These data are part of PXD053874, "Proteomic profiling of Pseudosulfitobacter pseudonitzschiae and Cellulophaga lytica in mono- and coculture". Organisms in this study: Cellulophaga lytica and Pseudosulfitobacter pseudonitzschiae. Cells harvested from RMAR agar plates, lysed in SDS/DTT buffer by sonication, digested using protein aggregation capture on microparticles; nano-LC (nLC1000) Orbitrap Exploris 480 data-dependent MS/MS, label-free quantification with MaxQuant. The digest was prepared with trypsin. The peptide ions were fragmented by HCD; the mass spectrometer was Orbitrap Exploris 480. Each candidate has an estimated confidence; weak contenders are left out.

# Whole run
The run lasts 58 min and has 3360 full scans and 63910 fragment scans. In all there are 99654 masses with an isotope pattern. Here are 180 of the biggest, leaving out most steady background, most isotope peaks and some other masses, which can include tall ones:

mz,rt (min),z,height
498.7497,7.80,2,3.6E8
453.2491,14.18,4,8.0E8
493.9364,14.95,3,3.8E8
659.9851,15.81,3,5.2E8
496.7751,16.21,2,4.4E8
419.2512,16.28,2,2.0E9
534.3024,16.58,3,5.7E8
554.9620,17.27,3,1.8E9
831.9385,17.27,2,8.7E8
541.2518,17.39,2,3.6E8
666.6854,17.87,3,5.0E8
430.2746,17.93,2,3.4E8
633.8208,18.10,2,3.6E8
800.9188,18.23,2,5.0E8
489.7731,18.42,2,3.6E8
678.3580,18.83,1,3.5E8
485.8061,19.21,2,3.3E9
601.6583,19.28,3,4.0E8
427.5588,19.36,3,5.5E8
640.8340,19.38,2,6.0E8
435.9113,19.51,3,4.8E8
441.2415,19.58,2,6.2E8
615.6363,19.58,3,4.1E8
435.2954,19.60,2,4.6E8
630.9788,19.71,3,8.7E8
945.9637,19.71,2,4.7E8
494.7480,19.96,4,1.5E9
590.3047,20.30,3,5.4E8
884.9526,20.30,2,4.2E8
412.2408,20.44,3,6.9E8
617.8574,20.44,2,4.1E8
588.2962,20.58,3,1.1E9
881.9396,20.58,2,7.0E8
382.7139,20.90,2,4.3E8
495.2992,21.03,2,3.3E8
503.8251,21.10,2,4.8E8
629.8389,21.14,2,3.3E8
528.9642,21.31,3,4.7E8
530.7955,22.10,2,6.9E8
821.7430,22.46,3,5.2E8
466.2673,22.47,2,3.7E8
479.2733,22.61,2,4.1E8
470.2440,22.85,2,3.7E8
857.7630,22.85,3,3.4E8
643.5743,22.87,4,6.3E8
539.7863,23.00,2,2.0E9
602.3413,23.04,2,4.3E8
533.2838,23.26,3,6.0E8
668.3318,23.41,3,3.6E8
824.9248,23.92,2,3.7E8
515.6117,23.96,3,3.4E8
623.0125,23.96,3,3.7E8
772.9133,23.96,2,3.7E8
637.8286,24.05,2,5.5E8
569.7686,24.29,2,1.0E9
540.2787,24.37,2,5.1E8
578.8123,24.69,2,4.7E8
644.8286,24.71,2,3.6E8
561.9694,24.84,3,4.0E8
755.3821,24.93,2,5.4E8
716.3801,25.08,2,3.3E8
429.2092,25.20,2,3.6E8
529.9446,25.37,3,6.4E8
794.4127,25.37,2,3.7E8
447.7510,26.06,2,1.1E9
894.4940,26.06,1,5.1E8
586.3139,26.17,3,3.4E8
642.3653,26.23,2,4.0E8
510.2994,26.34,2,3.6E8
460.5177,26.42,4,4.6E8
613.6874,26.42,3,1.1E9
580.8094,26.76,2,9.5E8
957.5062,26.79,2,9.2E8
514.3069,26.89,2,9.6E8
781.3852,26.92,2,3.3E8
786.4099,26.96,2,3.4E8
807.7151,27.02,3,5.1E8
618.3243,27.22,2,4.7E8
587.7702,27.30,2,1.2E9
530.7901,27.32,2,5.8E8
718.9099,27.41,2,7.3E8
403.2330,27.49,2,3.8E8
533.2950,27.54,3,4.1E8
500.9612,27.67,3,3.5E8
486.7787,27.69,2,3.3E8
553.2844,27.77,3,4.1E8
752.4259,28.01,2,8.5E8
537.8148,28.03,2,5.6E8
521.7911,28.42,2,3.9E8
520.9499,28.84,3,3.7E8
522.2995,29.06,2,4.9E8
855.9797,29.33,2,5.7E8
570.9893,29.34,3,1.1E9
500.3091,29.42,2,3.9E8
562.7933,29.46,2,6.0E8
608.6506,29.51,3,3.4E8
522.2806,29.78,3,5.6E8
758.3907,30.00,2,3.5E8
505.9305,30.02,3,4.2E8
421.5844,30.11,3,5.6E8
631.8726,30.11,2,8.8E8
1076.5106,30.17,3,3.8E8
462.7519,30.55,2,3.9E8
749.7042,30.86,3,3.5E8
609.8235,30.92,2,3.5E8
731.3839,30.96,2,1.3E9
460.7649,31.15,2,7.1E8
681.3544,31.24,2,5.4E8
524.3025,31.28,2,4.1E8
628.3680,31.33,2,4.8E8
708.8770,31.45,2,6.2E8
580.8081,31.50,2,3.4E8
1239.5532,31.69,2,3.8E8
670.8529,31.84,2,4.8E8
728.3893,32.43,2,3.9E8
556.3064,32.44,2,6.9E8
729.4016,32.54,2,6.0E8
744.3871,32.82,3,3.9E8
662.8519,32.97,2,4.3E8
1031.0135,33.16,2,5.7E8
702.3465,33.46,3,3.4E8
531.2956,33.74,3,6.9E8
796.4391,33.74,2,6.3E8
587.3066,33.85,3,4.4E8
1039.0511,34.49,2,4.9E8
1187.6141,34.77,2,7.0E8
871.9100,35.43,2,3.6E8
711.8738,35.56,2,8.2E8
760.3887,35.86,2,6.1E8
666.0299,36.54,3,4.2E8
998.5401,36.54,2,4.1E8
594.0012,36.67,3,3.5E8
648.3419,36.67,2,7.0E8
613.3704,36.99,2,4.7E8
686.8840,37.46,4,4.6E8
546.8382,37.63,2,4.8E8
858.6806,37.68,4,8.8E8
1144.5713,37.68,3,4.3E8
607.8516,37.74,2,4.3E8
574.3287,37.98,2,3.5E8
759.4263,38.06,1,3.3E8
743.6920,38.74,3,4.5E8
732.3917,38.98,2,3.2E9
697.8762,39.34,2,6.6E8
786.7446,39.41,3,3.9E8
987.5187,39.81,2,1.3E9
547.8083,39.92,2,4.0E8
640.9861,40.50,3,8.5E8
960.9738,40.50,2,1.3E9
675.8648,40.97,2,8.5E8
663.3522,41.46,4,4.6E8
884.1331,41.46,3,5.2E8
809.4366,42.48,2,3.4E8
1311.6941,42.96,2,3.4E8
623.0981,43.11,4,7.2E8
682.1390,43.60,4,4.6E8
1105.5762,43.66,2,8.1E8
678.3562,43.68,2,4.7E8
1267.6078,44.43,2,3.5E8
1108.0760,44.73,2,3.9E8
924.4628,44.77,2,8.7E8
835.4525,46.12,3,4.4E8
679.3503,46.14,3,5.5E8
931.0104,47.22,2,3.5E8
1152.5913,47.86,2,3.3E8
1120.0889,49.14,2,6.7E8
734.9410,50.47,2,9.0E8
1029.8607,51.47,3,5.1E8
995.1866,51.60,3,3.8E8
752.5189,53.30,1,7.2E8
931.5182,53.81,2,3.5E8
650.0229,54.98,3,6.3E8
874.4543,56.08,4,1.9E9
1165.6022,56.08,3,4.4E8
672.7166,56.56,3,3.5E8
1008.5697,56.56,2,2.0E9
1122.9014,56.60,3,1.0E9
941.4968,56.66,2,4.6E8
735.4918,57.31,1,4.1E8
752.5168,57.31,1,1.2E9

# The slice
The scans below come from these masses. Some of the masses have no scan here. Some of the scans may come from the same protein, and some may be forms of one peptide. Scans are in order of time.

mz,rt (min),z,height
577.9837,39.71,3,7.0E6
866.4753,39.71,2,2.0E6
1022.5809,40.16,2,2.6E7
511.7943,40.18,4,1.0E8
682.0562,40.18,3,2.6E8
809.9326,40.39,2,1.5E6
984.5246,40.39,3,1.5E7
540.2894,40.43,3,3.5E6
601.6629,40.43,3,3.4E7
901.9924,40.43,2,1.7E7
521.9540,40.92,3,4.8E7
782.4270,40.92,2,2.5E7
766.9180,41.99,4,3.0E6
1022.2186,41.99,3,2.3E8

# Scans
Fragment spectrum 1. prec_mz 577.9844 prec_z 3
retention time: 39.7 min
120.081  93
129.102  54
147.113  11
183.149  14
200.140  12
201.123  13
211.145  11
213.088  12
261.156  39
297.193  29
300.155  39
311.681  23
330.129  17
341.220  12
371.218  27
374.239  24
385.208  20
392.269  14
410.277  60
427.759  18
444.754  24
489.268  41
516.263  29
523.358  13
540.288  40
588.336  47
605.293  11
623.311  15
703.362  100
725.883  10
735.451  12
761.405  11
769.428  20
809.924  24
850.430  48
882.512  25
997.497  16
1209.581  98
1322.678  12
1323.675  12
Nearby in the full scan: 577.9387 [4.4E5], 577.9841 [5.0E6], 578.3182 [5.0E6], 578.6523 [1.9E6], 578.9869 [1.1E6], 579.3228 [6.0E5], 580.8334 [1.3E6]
Top candidate: LPAKLPDFFDVDINK (high)
From: Large ribosomal subunit protein bL25 (rplY, F0RBH4)
Annotated peaks:
mz,ion
147.113,y1
261.156,y2
374.239,y3
489.268,y4
588.336,y5
703.362,y6
850.430,y7
997.497,y8
1209.581,y10
605.293,y10^2+
1322.678,y11
725.883,y12^2+
761.405,y13^2+
809.924,y14^2+
540.288,y14^3+
211.145,b2
410.277,b4
523.358,b5
735.451,b7
882.512,b8
129.102,y1-H2O
392.269,b4-H2O
183.149,a2
200.140,int(AK)
213.088,int(PD)
297.193,int(PAK)
330.129,int(DVD)
120.081,imm F
1323.675,y11 isotope

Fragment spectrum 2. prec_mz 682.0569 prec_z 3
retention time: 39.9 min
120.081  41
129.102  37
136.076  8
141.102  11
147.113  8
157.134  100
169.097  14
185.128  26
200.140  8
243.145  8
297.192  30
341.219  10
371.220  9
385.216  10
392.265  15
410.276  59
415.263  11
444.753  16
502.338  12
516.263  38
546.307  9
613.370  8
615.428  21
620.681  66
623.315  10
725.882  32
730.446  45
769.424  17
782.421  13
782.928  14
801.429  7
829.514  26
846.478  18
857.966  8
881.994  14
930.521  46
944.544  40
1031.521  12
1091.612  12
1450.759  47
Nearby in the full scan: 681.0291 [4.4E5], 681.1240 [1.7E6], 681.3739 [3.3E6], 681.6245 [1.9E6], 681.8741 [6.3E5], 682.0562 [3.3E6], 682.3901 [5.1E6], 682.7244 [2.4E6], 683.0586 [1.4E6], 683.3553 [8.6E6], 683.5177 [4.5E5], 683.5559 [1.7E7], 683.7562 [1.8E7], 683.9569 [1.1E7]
Top candidate: ALPAKLPDFFDVDINKLK (high)
From: Large ribosomal subunit protein bL25 (rplY, F0RBH4)
Annotated peaks:
mz,ion
147.113,y1
502.338,y4
615.428,y5
730.446,y6
829.514,y7
415.263,y7^2+
944.544,y8
1091.612,y9
546.307,y9^2+
1450.759,y12
725.882,y12^2+
782.421,y13^2+
846.478,y14^2+
881.994,y15^2+
930.521,y16^2+
620.681,y16^3+
185.128,b2
129.102,y1-H2O
157.134,a2
141.102,int(PA-CO)
169.097,int(PA)
200.140,int(AK)
243.145,int(NK)
297.192,int(PAK)
410.276,int(LPAK)
120.081,imm F
782.928,y13^2+ isotope

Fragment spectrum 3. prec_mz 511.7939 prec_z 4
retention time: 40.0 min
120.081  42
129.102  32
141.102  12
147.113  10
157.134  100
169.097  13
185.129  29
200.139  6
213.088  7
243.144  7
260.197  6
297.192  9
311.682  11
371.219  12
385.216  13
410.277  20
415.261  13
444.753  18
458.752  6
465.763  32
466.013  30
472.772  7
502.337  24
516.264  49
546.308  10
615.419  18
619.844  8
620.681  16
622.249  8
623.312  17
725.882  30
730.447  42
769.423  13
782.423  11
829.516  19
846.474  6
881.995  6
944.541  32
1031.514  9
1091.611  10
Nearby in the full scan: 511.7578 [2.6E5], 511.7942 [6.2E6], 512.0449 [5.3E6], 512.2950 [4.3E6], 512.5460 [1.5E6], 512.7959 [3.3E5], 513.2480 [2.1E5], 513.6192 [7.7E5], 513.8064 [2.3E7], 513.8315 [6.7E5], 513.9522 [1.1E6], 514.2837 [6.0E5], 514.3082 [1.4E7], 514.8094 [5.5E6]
The same neutral mass as scan 2, at another charge and at about the same time. The peaks in common include scan 2's y8, y9, y9^2+, y12^2+, y13^2+, y14^2+, y15^2+ and y16^3+.
Top candidate: ALPAKLPDFFDVDINKLK (high)
From: Large ribosomal subunit protein bL25 (rplY, F0RBH4)
Annotated peaks:
mz,ion
147.113,y1
260.197,y2
502.337,y4
615.419,y5
730.447,y6
829.516,y7
415.261,y7^2+
944.541,y8
472.772,y8^2+
1091.611,y9
546.308,y9^2+
619.844,y10^2+
725.882,y12^2+
782.423,y13^2+
846.474,y14^2+
881.995,y15^2+
620.681,y16^3+
465.763,y16^4+
185.129,b2
129.102,y1-H2O
157.134,a2
141.102,int(PA-CO)
169.097,int(PA)
200.139,int(AK)
213.088,int(PD)
243.144,int(NK)
297.192,int(PAK)
410.277,int(LPAK)
622.249,int(PDFFD)
120.081,imm F
466.013,y16^4+ isotope

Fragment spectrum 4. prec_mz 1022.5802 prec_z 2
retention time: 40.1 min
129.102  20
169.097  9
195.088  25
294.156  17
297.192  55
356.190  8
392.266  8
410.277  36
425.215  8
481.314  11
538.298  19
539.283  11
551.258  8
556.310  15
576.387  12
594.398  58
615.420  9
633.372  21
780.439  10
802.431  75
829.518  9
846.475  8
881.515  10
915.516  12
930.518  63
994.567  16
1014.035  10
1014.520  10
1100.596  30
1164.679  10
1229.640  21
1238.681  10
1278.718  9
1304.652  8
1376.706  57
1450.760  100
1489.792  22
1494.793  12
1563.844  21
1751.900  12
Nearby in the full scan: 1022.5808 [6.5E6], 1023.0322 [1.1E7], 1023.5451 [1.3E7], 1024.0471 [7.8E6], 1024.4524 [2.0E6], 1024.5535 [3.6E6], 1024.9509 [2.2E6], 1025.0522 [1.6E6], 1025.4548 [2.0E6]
Same neutral mass as scan 3, at another charge and at about the same time. Recurring here: scan 3's y5, y7 and y14^2+.
Top candidate: ALPAKLPDFFDVDINKLK (fairly high)
From: Large ribosomal subunit protein bL25 (rplY, F0RBH4)
Annotated peaks:
mz,ion
615.420,y5
829.518,y7
1238.681,y10
1450.760,y12
1563.844,y13
846.475,y14^2+
930.518,y16^2+
481.314,b5
594.398,b6
129.102,y1-H2O
576.387,b6-H2O
297.192,int(PAK)
410.277,int(LPAK)
Looks chimeric with: SIGANLIFEGQIPSELTQK [z=2] - b6 556.310, y7 802.431, y8 915.516, y10 1100.596, y11 1229.640, y12 1376.706, y13 1489.792

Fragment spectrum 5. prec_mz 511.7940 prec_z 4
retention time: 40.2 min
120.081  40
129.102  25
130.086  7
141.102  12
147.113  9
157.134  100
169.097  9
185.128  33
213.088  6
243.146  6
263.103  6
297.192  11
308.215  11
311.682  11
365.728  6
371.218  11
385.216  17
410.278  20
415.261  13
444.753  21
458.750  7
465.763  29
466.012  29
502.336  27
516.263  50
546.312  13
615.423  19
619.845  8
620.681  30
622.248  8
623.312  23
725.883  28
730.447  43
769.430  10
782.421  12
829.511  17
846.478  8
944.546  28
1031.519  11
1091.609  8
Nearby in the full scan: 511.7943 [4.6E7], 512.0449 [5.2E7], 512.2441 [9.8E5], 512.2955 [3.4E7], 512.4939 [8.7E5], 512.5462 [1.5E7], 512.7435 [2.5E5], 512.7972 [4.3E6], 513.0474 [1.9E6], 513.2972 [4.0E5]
The same precursor as scan 3 and at about the same time. The peaks in common include that scan's y9, y9^2+, y10^2+, y12^2+, y13^2+, y14^2+, y16^3+ and y16^4+.
Top candidate: ALPAKLPDFFDVDINKLK (high)
From: Large ribosomal subunit protein bL25 (rplY, F0RBH4)
Annotated peaks:
mz,ion
147.113,y1
502.336,y4
615.423,y5
308.215,y5^2+
730.447,y6
365.728,y6^2+
829.511,y7
415.261,y7^2+
944.546,y8
1091.609,y9
546.312,y9^2+
619.845,y10^2+
725.883,y12^2+
782.421,y13^2+
846.478,y14^2+
620.681,y16^3+
465.763,y16^4+
185.128,b2
129.102,y1-H2O
130.086,y1-NH3
157.134,a2
141.102,int(PA-CO)
169.097,int(PA)
213.088,int(PD)
243.146,int(NK)
263.103,int(DF)
297.192,int(PAK)
410.278,int(LPAK)
622.248,int(PDFFD)
120.081,imm F
466.012,y16^4+ isotope

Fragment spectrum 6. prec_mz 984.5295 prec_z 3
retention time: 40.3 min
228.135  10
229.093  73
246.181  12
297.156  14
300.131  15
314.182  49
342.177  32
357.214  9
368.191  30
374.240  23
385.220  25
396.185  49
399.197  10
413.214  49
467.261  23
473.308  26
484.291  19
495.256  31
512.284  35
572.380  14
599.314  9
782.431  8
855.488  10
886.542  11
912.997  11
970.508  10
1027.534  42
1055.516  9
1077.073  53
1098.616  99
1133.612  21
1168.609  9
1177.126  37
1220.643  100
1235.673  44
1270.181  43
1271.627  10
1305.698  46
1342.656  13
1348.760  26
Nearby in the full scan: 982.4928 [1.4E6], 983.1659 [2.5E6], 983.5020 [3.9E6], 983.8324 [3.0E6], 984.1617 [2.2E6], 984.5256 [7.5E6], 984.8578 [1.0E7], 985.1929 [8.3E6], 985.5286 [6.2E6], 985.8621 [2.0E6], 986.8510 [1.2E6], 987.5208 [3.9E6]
Top candidate: GGNIAVSSLVNDDFTILHPDNTVVVQVK (fairly high)
From: Large ribosomal subunit protein bL25 (rplY, F0RBH4)
Annotated peaks:
mz,ion
246.181,y2
374.240,y3
473.308,y4
572.380,y5
886.542,y8
1098.616,y10
1235.673,y11
1348.760,y12
855.488,y15^2+
912.997,y16^2+
970.508,y17^2+
1027.534,y18^2+
1077.073,y19^2+
1133.612,y20^2+
1177.126,y21^2+
1220.643,y22^2+
1270.181,y23^2+
1305.698,y24^2+
229.093,b3
342.177,b4
413.214,b5
512.284,b6
599.314,b7
357.214,y3-NH3
1168.609,y21-NH3^2+
396.185,b5-NH3
495.256,b6-NH3
314.182,a4
385.220,a5
484.291,a6
228.135,int(NI)

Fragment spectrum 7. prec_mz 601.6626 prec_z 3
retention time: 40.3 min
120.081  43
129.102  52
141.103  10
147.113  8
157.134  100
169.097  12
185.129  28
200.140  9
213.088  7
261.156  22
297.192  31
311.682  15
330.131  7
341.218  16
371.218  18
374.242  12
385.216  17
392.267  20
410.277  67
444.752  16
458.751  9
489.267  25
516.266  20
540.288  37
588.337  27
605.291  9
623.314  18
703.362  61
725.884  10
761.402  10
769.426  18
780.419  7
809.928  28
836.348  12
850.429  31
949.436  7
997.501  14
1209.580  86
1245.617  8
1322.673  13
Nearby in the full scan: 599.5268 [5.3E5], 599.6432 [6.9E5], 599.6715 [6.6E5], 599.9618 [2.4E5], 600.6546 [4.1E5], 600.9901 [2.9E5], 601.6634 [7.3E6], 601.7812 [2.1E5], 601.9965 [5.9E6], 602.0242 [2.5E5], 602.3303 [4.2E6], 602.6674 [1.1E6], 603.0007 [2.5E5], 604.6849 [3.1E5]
Relative to scan 1, this peptide measures about 71.03 Da heavier. Recurring here: that scan's y8, y10, y10^2+, y11, y12^2+, y13^2+, y14^2+ and y14^3+.
Top candidate: ALPAKLPDFFDVDINK (high)
From: Large ribosomal subunit protein bL25 (rplY, F0RBH4)
Annotated peaks:
mz,ion
147.113,y1
261.156,y2
374.242,y3
489.267,y4
588.337,y5
703.362,y6
850.429,y7
997.501,y8
1209.580,y10
605.291,y10^2+
1322.673,y11
725.884,y12^2+
761.402,y13^2+
809.928,y14^2+
540.288,y14^3+
185.129,b2
129.102,y1-H2O
157.134,a2
141.103,int(PA-CO)
169.097,int(PA)
200.140,int(AK)
213.088,int(PD)
297.192,int(PAK)
330.131,int(DVD)
410.277,int(LPAK)
120.081,imm F

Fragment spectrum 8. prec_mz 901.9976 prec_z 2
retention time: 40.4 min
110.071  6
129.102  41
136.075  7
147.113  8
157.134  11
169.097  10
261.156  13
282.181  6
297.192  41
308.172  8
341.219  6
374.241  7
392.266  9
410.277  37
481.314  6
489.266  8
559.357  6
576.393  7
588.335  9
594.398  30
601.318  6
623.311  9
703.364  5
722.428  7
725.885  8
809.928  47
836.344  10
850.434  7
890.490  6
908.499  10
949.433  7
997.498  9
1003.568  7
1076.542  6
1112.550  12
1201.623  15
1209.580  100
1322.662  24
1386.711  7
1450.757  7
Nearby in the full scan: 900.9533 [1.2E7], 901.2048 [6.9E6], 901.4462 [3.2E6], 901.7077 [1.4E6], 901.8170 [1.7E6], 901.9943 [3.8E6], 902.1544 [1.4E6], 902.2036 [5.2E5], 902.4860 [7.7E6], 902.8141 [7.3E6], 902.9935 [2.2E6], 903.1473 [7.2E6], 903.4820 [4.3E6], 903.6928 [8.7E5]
Same neutral mass as scan 7, at another charge and at about the same time. Recurring here: that scan's y5, y6, y7, y8, y10, y11, y12^2+ and y14^2+.
Top candidate: ALPAKLPDFFDVDINK (fairly high)
From: Large ribosomal subunit protein bL25 (rplY, F0RBH4)
Annotated peaks:
mz,ion
147.113,y1
261.156,y2
374.241,y3
489.266,y4
588.335,y5
703.364,y6
850.434,y7
997.498,y8
1209.580,y10
1322.662,y11
1450.757,y12
725.885,y12^2+
809.928,y14^2+
282.181,b3
481.314,b5
594.398,b6
129.102,y1-H2O
576.393,b6-H2O
157.134,a2
169.097,int(PA)
297.192,int(PAK)
410.277,int(LPAK)
Looks chimeric with: VAHINVQQLLQEMPAMKQADAELK [z=3] - b3 308.172, b8 890.490, b9 1003.568, y11 1201.623

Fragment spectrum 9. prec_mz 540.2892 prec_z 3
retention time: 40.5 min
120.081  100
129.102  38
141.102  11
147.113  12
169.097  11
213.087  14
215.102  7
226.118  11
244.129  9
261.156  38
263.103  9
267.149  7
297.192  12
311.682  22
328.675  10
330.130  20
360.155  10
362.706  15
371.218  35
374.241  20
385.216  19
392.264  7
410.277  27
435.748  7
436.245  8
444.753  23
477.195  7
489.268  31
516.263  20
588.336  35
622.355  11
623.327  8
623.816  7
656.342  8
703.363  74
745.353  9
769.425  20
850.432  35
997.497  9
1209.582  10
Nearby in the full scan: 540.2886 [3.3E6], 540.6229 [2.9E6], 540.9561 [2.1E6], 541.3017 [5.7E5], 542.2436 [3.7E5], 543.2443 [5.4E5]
Against scan 1, the neutral mass is about 113.09 Da lighter. The peaks in common include that scan's y2, y3, y4, y5, y6, y7, y8 and y10. Moved by the same mass: scan 1's b4 to 297.192 (b3 here), b5 to 410.277 (b4 here), b7 to 622.355 (b6 here), b8 to 769.425 (b7 here).
Top candidate: PAKLPDFFDVDINK (high)
From: Large ribosomal subunit protein bL25 (rplY, F0RBH4)
Annotated peaks:
mz,ion
147.113,y1
261.156,y2
374.241,y3
489.268,y4
588.336,y5
703.363,y6
850.432,y7
997.497,y8
1209.582,y10
169.097,b2
297.192,b3
410.277,b4
622.355,b6
311.682,b6^2+
769.425,b7
385.216,b7^2+
516.263,b9^2+
129.102,y1-H2O
244.129,y2-NH3
392.264,b4-H2O
141.102,a2
213.087,int(PD)
215.102,int(DV)
263.103,int(DF)
330.130,int(DVD)
360.155,int(PDF)
477.195,int(FDVD)
120.081,imm F

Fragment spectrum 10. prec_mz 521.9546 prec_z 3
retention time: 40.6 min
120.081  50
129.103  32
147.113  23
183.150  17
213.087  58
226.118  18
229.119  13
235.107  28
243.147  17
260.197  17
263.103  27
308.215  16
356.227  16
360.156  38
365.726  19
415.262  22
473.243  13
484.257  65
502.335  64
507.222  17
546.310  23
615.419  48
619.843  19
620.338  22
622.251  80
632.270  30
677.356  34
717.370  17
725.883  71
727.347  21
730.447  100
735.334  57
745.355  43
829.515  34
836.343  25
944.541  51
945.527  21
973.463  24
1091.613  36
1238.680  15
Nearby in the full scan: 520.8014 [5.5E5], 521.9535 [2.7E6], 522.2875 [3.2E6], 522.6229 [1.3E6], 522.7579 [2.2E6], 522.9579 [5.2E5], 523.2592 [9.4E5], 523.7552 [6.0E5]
Compared with scan 4, the neutral mass is about 480.30 Da lighter. Shared peaks include scan 4's y5, y7 and y10.
Top candidate: LPDFFDVDINKLK (high)
From: Large ribosomal subunit protein bL25 (rplY, F0RBH4)
Annotated peaks:
mz,ion
147.113,y1
260.197,y2
502.335,y4
615.419,y5
308.215,y5^2+
730.447,y6
365.726,y6^2+
829.515,y7
415.262,y7^2+
944.541,y8
1091.613,y9
546.310,y9^2+
1238.680,y10
619.843,y10^2+
677.356,y11^2+
725.883,y12^2+
484.257,y12^3+
473.243,b4
735.334,b6
129.103,y1-H2O
717.370,y12-NH3^2+
183.150,a2
213.087,int(PD)
229.119,int(DI)
235.107,int(DF-CO)
243.147,int(NK)
263.103,int(DF)
356.227,int(INK)
360.156,int(PDF)
507.222,int(PDFF)
622.251,int(PDFFD)
120.081,imm F

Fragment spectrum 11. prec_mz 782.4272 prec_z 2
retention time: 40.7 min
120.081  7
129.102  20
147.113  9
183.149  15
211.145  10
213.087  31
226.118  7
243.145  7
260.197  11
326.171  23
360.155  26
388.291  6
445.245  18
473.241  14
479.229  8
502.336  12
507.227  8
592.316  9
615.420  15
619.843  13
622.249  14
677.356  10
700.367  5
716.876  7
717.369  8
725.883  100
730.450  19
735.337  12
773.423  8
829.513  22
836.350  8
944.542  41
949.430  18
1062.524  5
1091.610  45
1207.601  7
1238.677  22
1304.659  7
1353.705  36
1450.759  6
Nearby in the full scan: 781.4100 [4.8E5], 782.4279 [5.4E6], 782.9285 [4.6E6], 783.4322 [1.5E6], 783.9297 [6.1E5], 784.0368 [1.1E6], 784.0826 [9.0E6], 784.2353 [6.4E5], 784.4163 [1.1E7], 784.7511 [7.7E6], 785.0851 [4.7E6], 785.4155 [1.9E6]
The same neutral mass as scan 10, at another charge and at about the same time. Recurring here: scan 10's y6, y7, y8, y9, y10, y10^2+, y11^2+ and y12^2+.
Top candidate: LPDFFDVDINKLK (high)
From: Large ribosomal subunit protein bL25 (rplY, F0RBH4)
Annotated peaks:
mz,ion
147.113,y1
260.197,y2
388.291,y3
502.336,y4
615.420,y5
730.450,y6
829.513,y7
944.542,y8
1091.610,y9
1238.677,y10
619.843,y10^2+
1353.705,y11
677.356,y11^2+
1450.759,y12
725.883,y12^2+
211.145,b2
326.171,b3
473.241,b4
735.337,b6
949.430,b8
1062.524,b9
1304.659,b11
129.102,y1-H2O
716.876,y12-H2O^2+
717.369,y12-NH3^2+
700.367,b12-H2O^2+
183.149,a2
445.245,a4
773.423,p-H2O^2+
213.087,int(PD)
243.145,int(NK)
360.155,int(PDF)
507.227,int(PDFF)
622.249,int(PDFFD)
120.081,imm F

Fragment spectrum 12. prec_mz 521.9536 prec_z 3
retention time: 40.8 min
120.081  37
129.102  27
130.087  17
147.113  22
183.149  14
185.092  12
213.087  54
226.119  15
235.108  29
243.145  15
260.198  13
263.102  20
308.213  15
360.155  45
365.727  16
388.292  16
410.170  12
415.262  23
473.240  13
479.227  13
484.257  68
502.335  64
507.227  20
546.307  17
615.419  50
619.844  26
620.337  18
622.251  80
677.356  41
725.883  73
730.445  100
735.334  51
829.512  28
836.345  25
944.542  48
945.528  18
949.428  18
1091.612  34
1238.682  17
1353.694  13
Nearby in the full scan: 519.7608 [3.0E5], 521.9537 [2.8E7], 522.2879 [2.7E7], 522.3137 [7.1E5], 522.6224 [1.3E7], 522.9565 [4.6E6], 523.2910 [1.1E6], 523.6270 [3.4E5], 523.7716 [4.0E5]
The same neutral mass as scan 11, in a different charge state and at about the same time. The peaks in common include that scan's y7, y8, y9, y10, y10^2+, y11, y11^2+ and y12^2+.
Top candidate: LPDFFDVDINKLK (high)
From: Large ribosomal subunit protein bL25 (rplY, F0RBH4)
Annotated peaks:
mz,ion
147.113,y1
260.198,y2
388.292,y3
502.335,y4
615.419,y5
308.213,y5^2+
730.445,y6
365.727,y6^2+
829.512,y7
415.262,y7^2+
944.542,y8
1091.612,y9
546.307,y9^2+
1238.682,y10
619.844,y10^2+
1353.694,y11
677.356,y11^2+
725.883,y12^2+
484.257,y12^3+
473.240,b4
735.334,b6
949.428,b8
129.102,y1-H2O
130.087,y1-NH3
183.149,a2
185.092,int(PD-CO)
213.087,int(PD)
235.108,int(DF-CO)
243.145,int(NK)
263.102,int(DF)
360.155,int(PDF)
410.170,int(DFF)
507.227,int(PDFF)
622.251,int(PDFFD)
120.081,imm F

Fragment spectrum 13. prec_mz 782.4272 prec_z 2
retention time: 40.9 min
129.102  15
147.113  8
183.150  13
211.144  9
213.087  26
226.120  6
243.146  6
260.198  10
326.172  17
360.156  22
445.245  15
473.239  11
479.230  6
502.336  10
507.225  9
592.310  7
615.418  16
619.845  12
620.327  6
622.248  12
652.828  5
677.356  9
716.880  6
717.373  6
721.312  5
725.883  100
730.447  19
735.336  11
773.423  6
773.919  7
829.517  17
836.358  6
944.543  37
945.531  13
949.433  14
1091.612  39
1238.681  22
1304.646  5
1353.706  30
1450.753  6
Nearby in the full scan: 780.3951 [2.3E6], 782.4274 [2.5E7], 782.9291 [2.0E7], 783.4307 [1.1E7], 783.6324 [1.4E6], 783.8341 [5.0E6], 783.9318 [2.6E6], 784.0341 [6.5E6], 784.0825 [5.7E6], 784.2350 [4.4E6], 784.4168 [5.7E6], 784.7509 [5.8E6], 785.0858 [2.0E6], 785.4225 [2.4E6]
Same precursor as scan 11 and at about the same time. The peaks in common include scan 11's y8, y9, y10, y10^2+, y11, y11^2+, y12 and y12^2+.
Top candidate: LPDFFDVDINKLK (high)
From: Large ribosomal subunit protein bL25 (rplY, F0RBH4)
Annotated peaks:
mz,ion
147.113,y1
260.198,y2
502.336,y4
615.418,y5
730.447,y6
829.517,y7
944.543,y8
1091.612,y9
1238.681,y10
619.845,y10^2+
1353.706,y11
677.356,y11^2+
1450.753,y12
725.883,y12^2+
211.144,b2
326.172,b3
473.239,b4
735.336,b6
949.433,b8
1304.646,b11
652.828,b11^2+
129.102,y1-H2O
716.880,y12-H2O^2+
717.373,y12-NH3^2+
183.150,a2
445.245,a4
773.423,p-H2O^2+
773.919,p-NH3^2+
213.087,int(PD)
243.146,int(NK)
360.156,int(PDF)
507.225,int(PDFF)
622.248,int(PDFFD)

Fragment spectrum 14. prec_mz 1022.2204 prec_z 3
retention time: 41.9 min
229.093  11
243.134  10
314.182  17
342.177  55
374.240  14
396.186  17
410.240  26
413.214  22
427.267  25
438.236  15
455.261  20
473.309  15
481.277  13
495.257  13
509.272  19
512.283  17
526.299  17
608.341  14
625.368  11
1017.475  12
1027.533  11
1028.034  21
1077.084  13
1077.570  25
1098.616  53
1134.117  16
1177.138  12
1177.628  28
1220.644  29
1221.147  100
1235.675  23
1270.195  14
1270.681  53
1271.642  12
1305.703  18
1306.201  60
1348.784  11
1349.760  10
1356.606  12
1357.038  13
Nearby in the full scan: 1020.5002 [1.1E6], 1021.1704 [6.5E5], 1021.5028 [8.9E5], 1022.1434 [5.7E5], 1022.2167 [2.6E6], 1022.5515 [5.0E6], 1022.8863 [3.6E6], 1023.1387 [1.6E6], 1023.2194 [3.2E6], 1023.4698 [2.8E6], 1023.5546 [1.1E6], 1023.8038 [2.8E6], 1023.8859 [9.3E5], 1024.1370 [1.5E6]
Against scan 6, the neutral mass is about 113.07 Da heavier. Recurring here: scan 6's y3, y4, y10, y11, y18^2+, y21^2+, y22^2+ and y24^2+. Shifted by that mass: that scan's b4 to 455.261 (b5 here), b5 to 526.299 (b6 here), b6 to 625.368 (b7 here).
Top candidate: IGGNIAVSSLVNDDFTILHPDNTVVVQVK (fairly high)
From: Large ribosomal subunit protein bL25 (rplY, F0RBH4)
Annotated peaks:
mz,ion
374.240,y3
473.309,y4
1098.616,y10
1235.675,y11
1027.533,y18^2+
1177.138,y21^2+
1220.644,y22^2+
1305.703,y24^2+
342.177,b4
455.261,b5
526.299,b6
625.368,b7
438.236,b5-NH3
509.272,b6-NH3
608.341,b7-NH3
314.182,a4
427.267,a5
229.093,int(GGN)
1028.034,y18^2+ isotope

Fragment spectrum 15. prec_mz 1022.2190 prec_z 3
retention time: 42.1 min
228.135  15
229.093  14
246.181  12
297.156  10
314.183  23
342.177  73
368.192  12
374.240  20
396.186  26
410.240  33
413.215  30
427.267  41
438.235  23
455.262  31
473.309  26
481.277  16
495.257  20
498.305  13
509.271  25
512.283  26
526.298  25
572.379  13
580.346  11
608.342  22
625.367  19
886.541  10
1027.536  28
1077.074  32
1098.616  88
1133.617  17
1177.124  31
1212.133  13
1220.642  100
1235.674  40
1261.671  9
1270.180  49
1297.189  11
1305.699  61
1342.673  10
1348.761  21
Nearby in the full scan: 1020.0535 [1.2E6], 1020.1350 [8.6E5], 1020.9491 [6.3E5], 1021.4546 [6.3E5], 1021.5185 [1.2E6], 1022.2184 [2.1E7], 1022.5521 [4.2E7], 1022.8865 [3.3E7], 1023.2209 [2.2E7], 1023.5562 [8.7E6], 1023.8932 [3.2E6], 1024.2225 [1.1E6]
Same precursor as scan 14 and at about the same time. Shared peaks include scan 14's y3, y4, y10, y11, y18^2+, y21^2+, y22^2+ and y24^2+.
Top candidate: IGGNIAVSSLVNDDFTILHPDNTVVVQVK (high)
From: Large ribosomal subunit protein bL25 (rplY, F0RBH4)
Annotated peaks:
mz,ion
246.181,y2
374.240,y3
473.309,y4
572.379,y5
886.541,y8
1098.616,y10
1235.674,y11
1348.761,y12
1027.536,y18^2+
1077.074,y19^2+
1133.617,y20^2+
1177.124,y21^2+
1220.642,y22^2+
1270.180,y23^2+
1305.699,y24^2+
228.135,b3
342.177,b4
455.262,b5
526.298,b6
625.367,b7
1212.133,y22-NH3^2+
1261.671,y23-NH3^2+
1297.189,y24-NH3^2+
438.235,b5-NH3
509.271,b6-NH3
608.342,b7-NH3
314.183,a4
427.267,a5
498.305,a6
229.093,int(GGN)

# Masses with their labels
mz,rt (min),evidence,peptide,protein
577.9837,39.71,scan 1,LPAKLPDFFDVDINK,rplY
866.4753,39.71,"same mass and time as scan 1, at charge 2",LPAKLPDFFDVDINK,rplY
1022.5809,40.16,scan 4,ALPAKLPDFFDVDINKLK,rplY
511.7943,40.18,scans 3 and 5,ALPAKLPDFFDVDINKLK,rplY
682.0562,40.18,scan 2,ALPAKLPDFFDVDINKLK,rplY
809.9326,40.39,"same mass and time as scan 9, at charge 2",PAKLPDFFDVDINK,rplY
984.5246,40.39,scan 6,GGNIAVSSLVNDDFTILHPDNTVVVQVK,rplY
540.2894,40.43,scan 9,PAKLPDFFDVDINK,rplY
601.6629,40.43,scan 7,ALPAKLPDFFDVDINK,rplY
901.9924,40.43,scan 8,ALPAKLPDFFDVDINK,rplY
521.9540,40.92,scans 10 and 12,LPDFFDVDINKLK,rplY
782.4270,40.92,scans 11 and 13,LPDFFDVDINKLK,rplY
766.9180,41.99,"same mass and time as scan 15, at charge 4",IGGNIAVSSLVNDDFTILHPDNTVVVQVK,rplY
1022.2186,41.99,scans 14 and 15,IGGNIAVSSLVNDDFTILHPDNTVVVQVK,rplY

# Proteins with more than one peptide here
- Scans 1, 2, 3, 4, 5, 6, 7, 8, 9, 10, 11, 12, 13, 14 and 15: 7 peptides of Large ribosomal subunit protein bL25 (rplY, F0RBH4). These scans cover residues 132-178 of its 203 residues.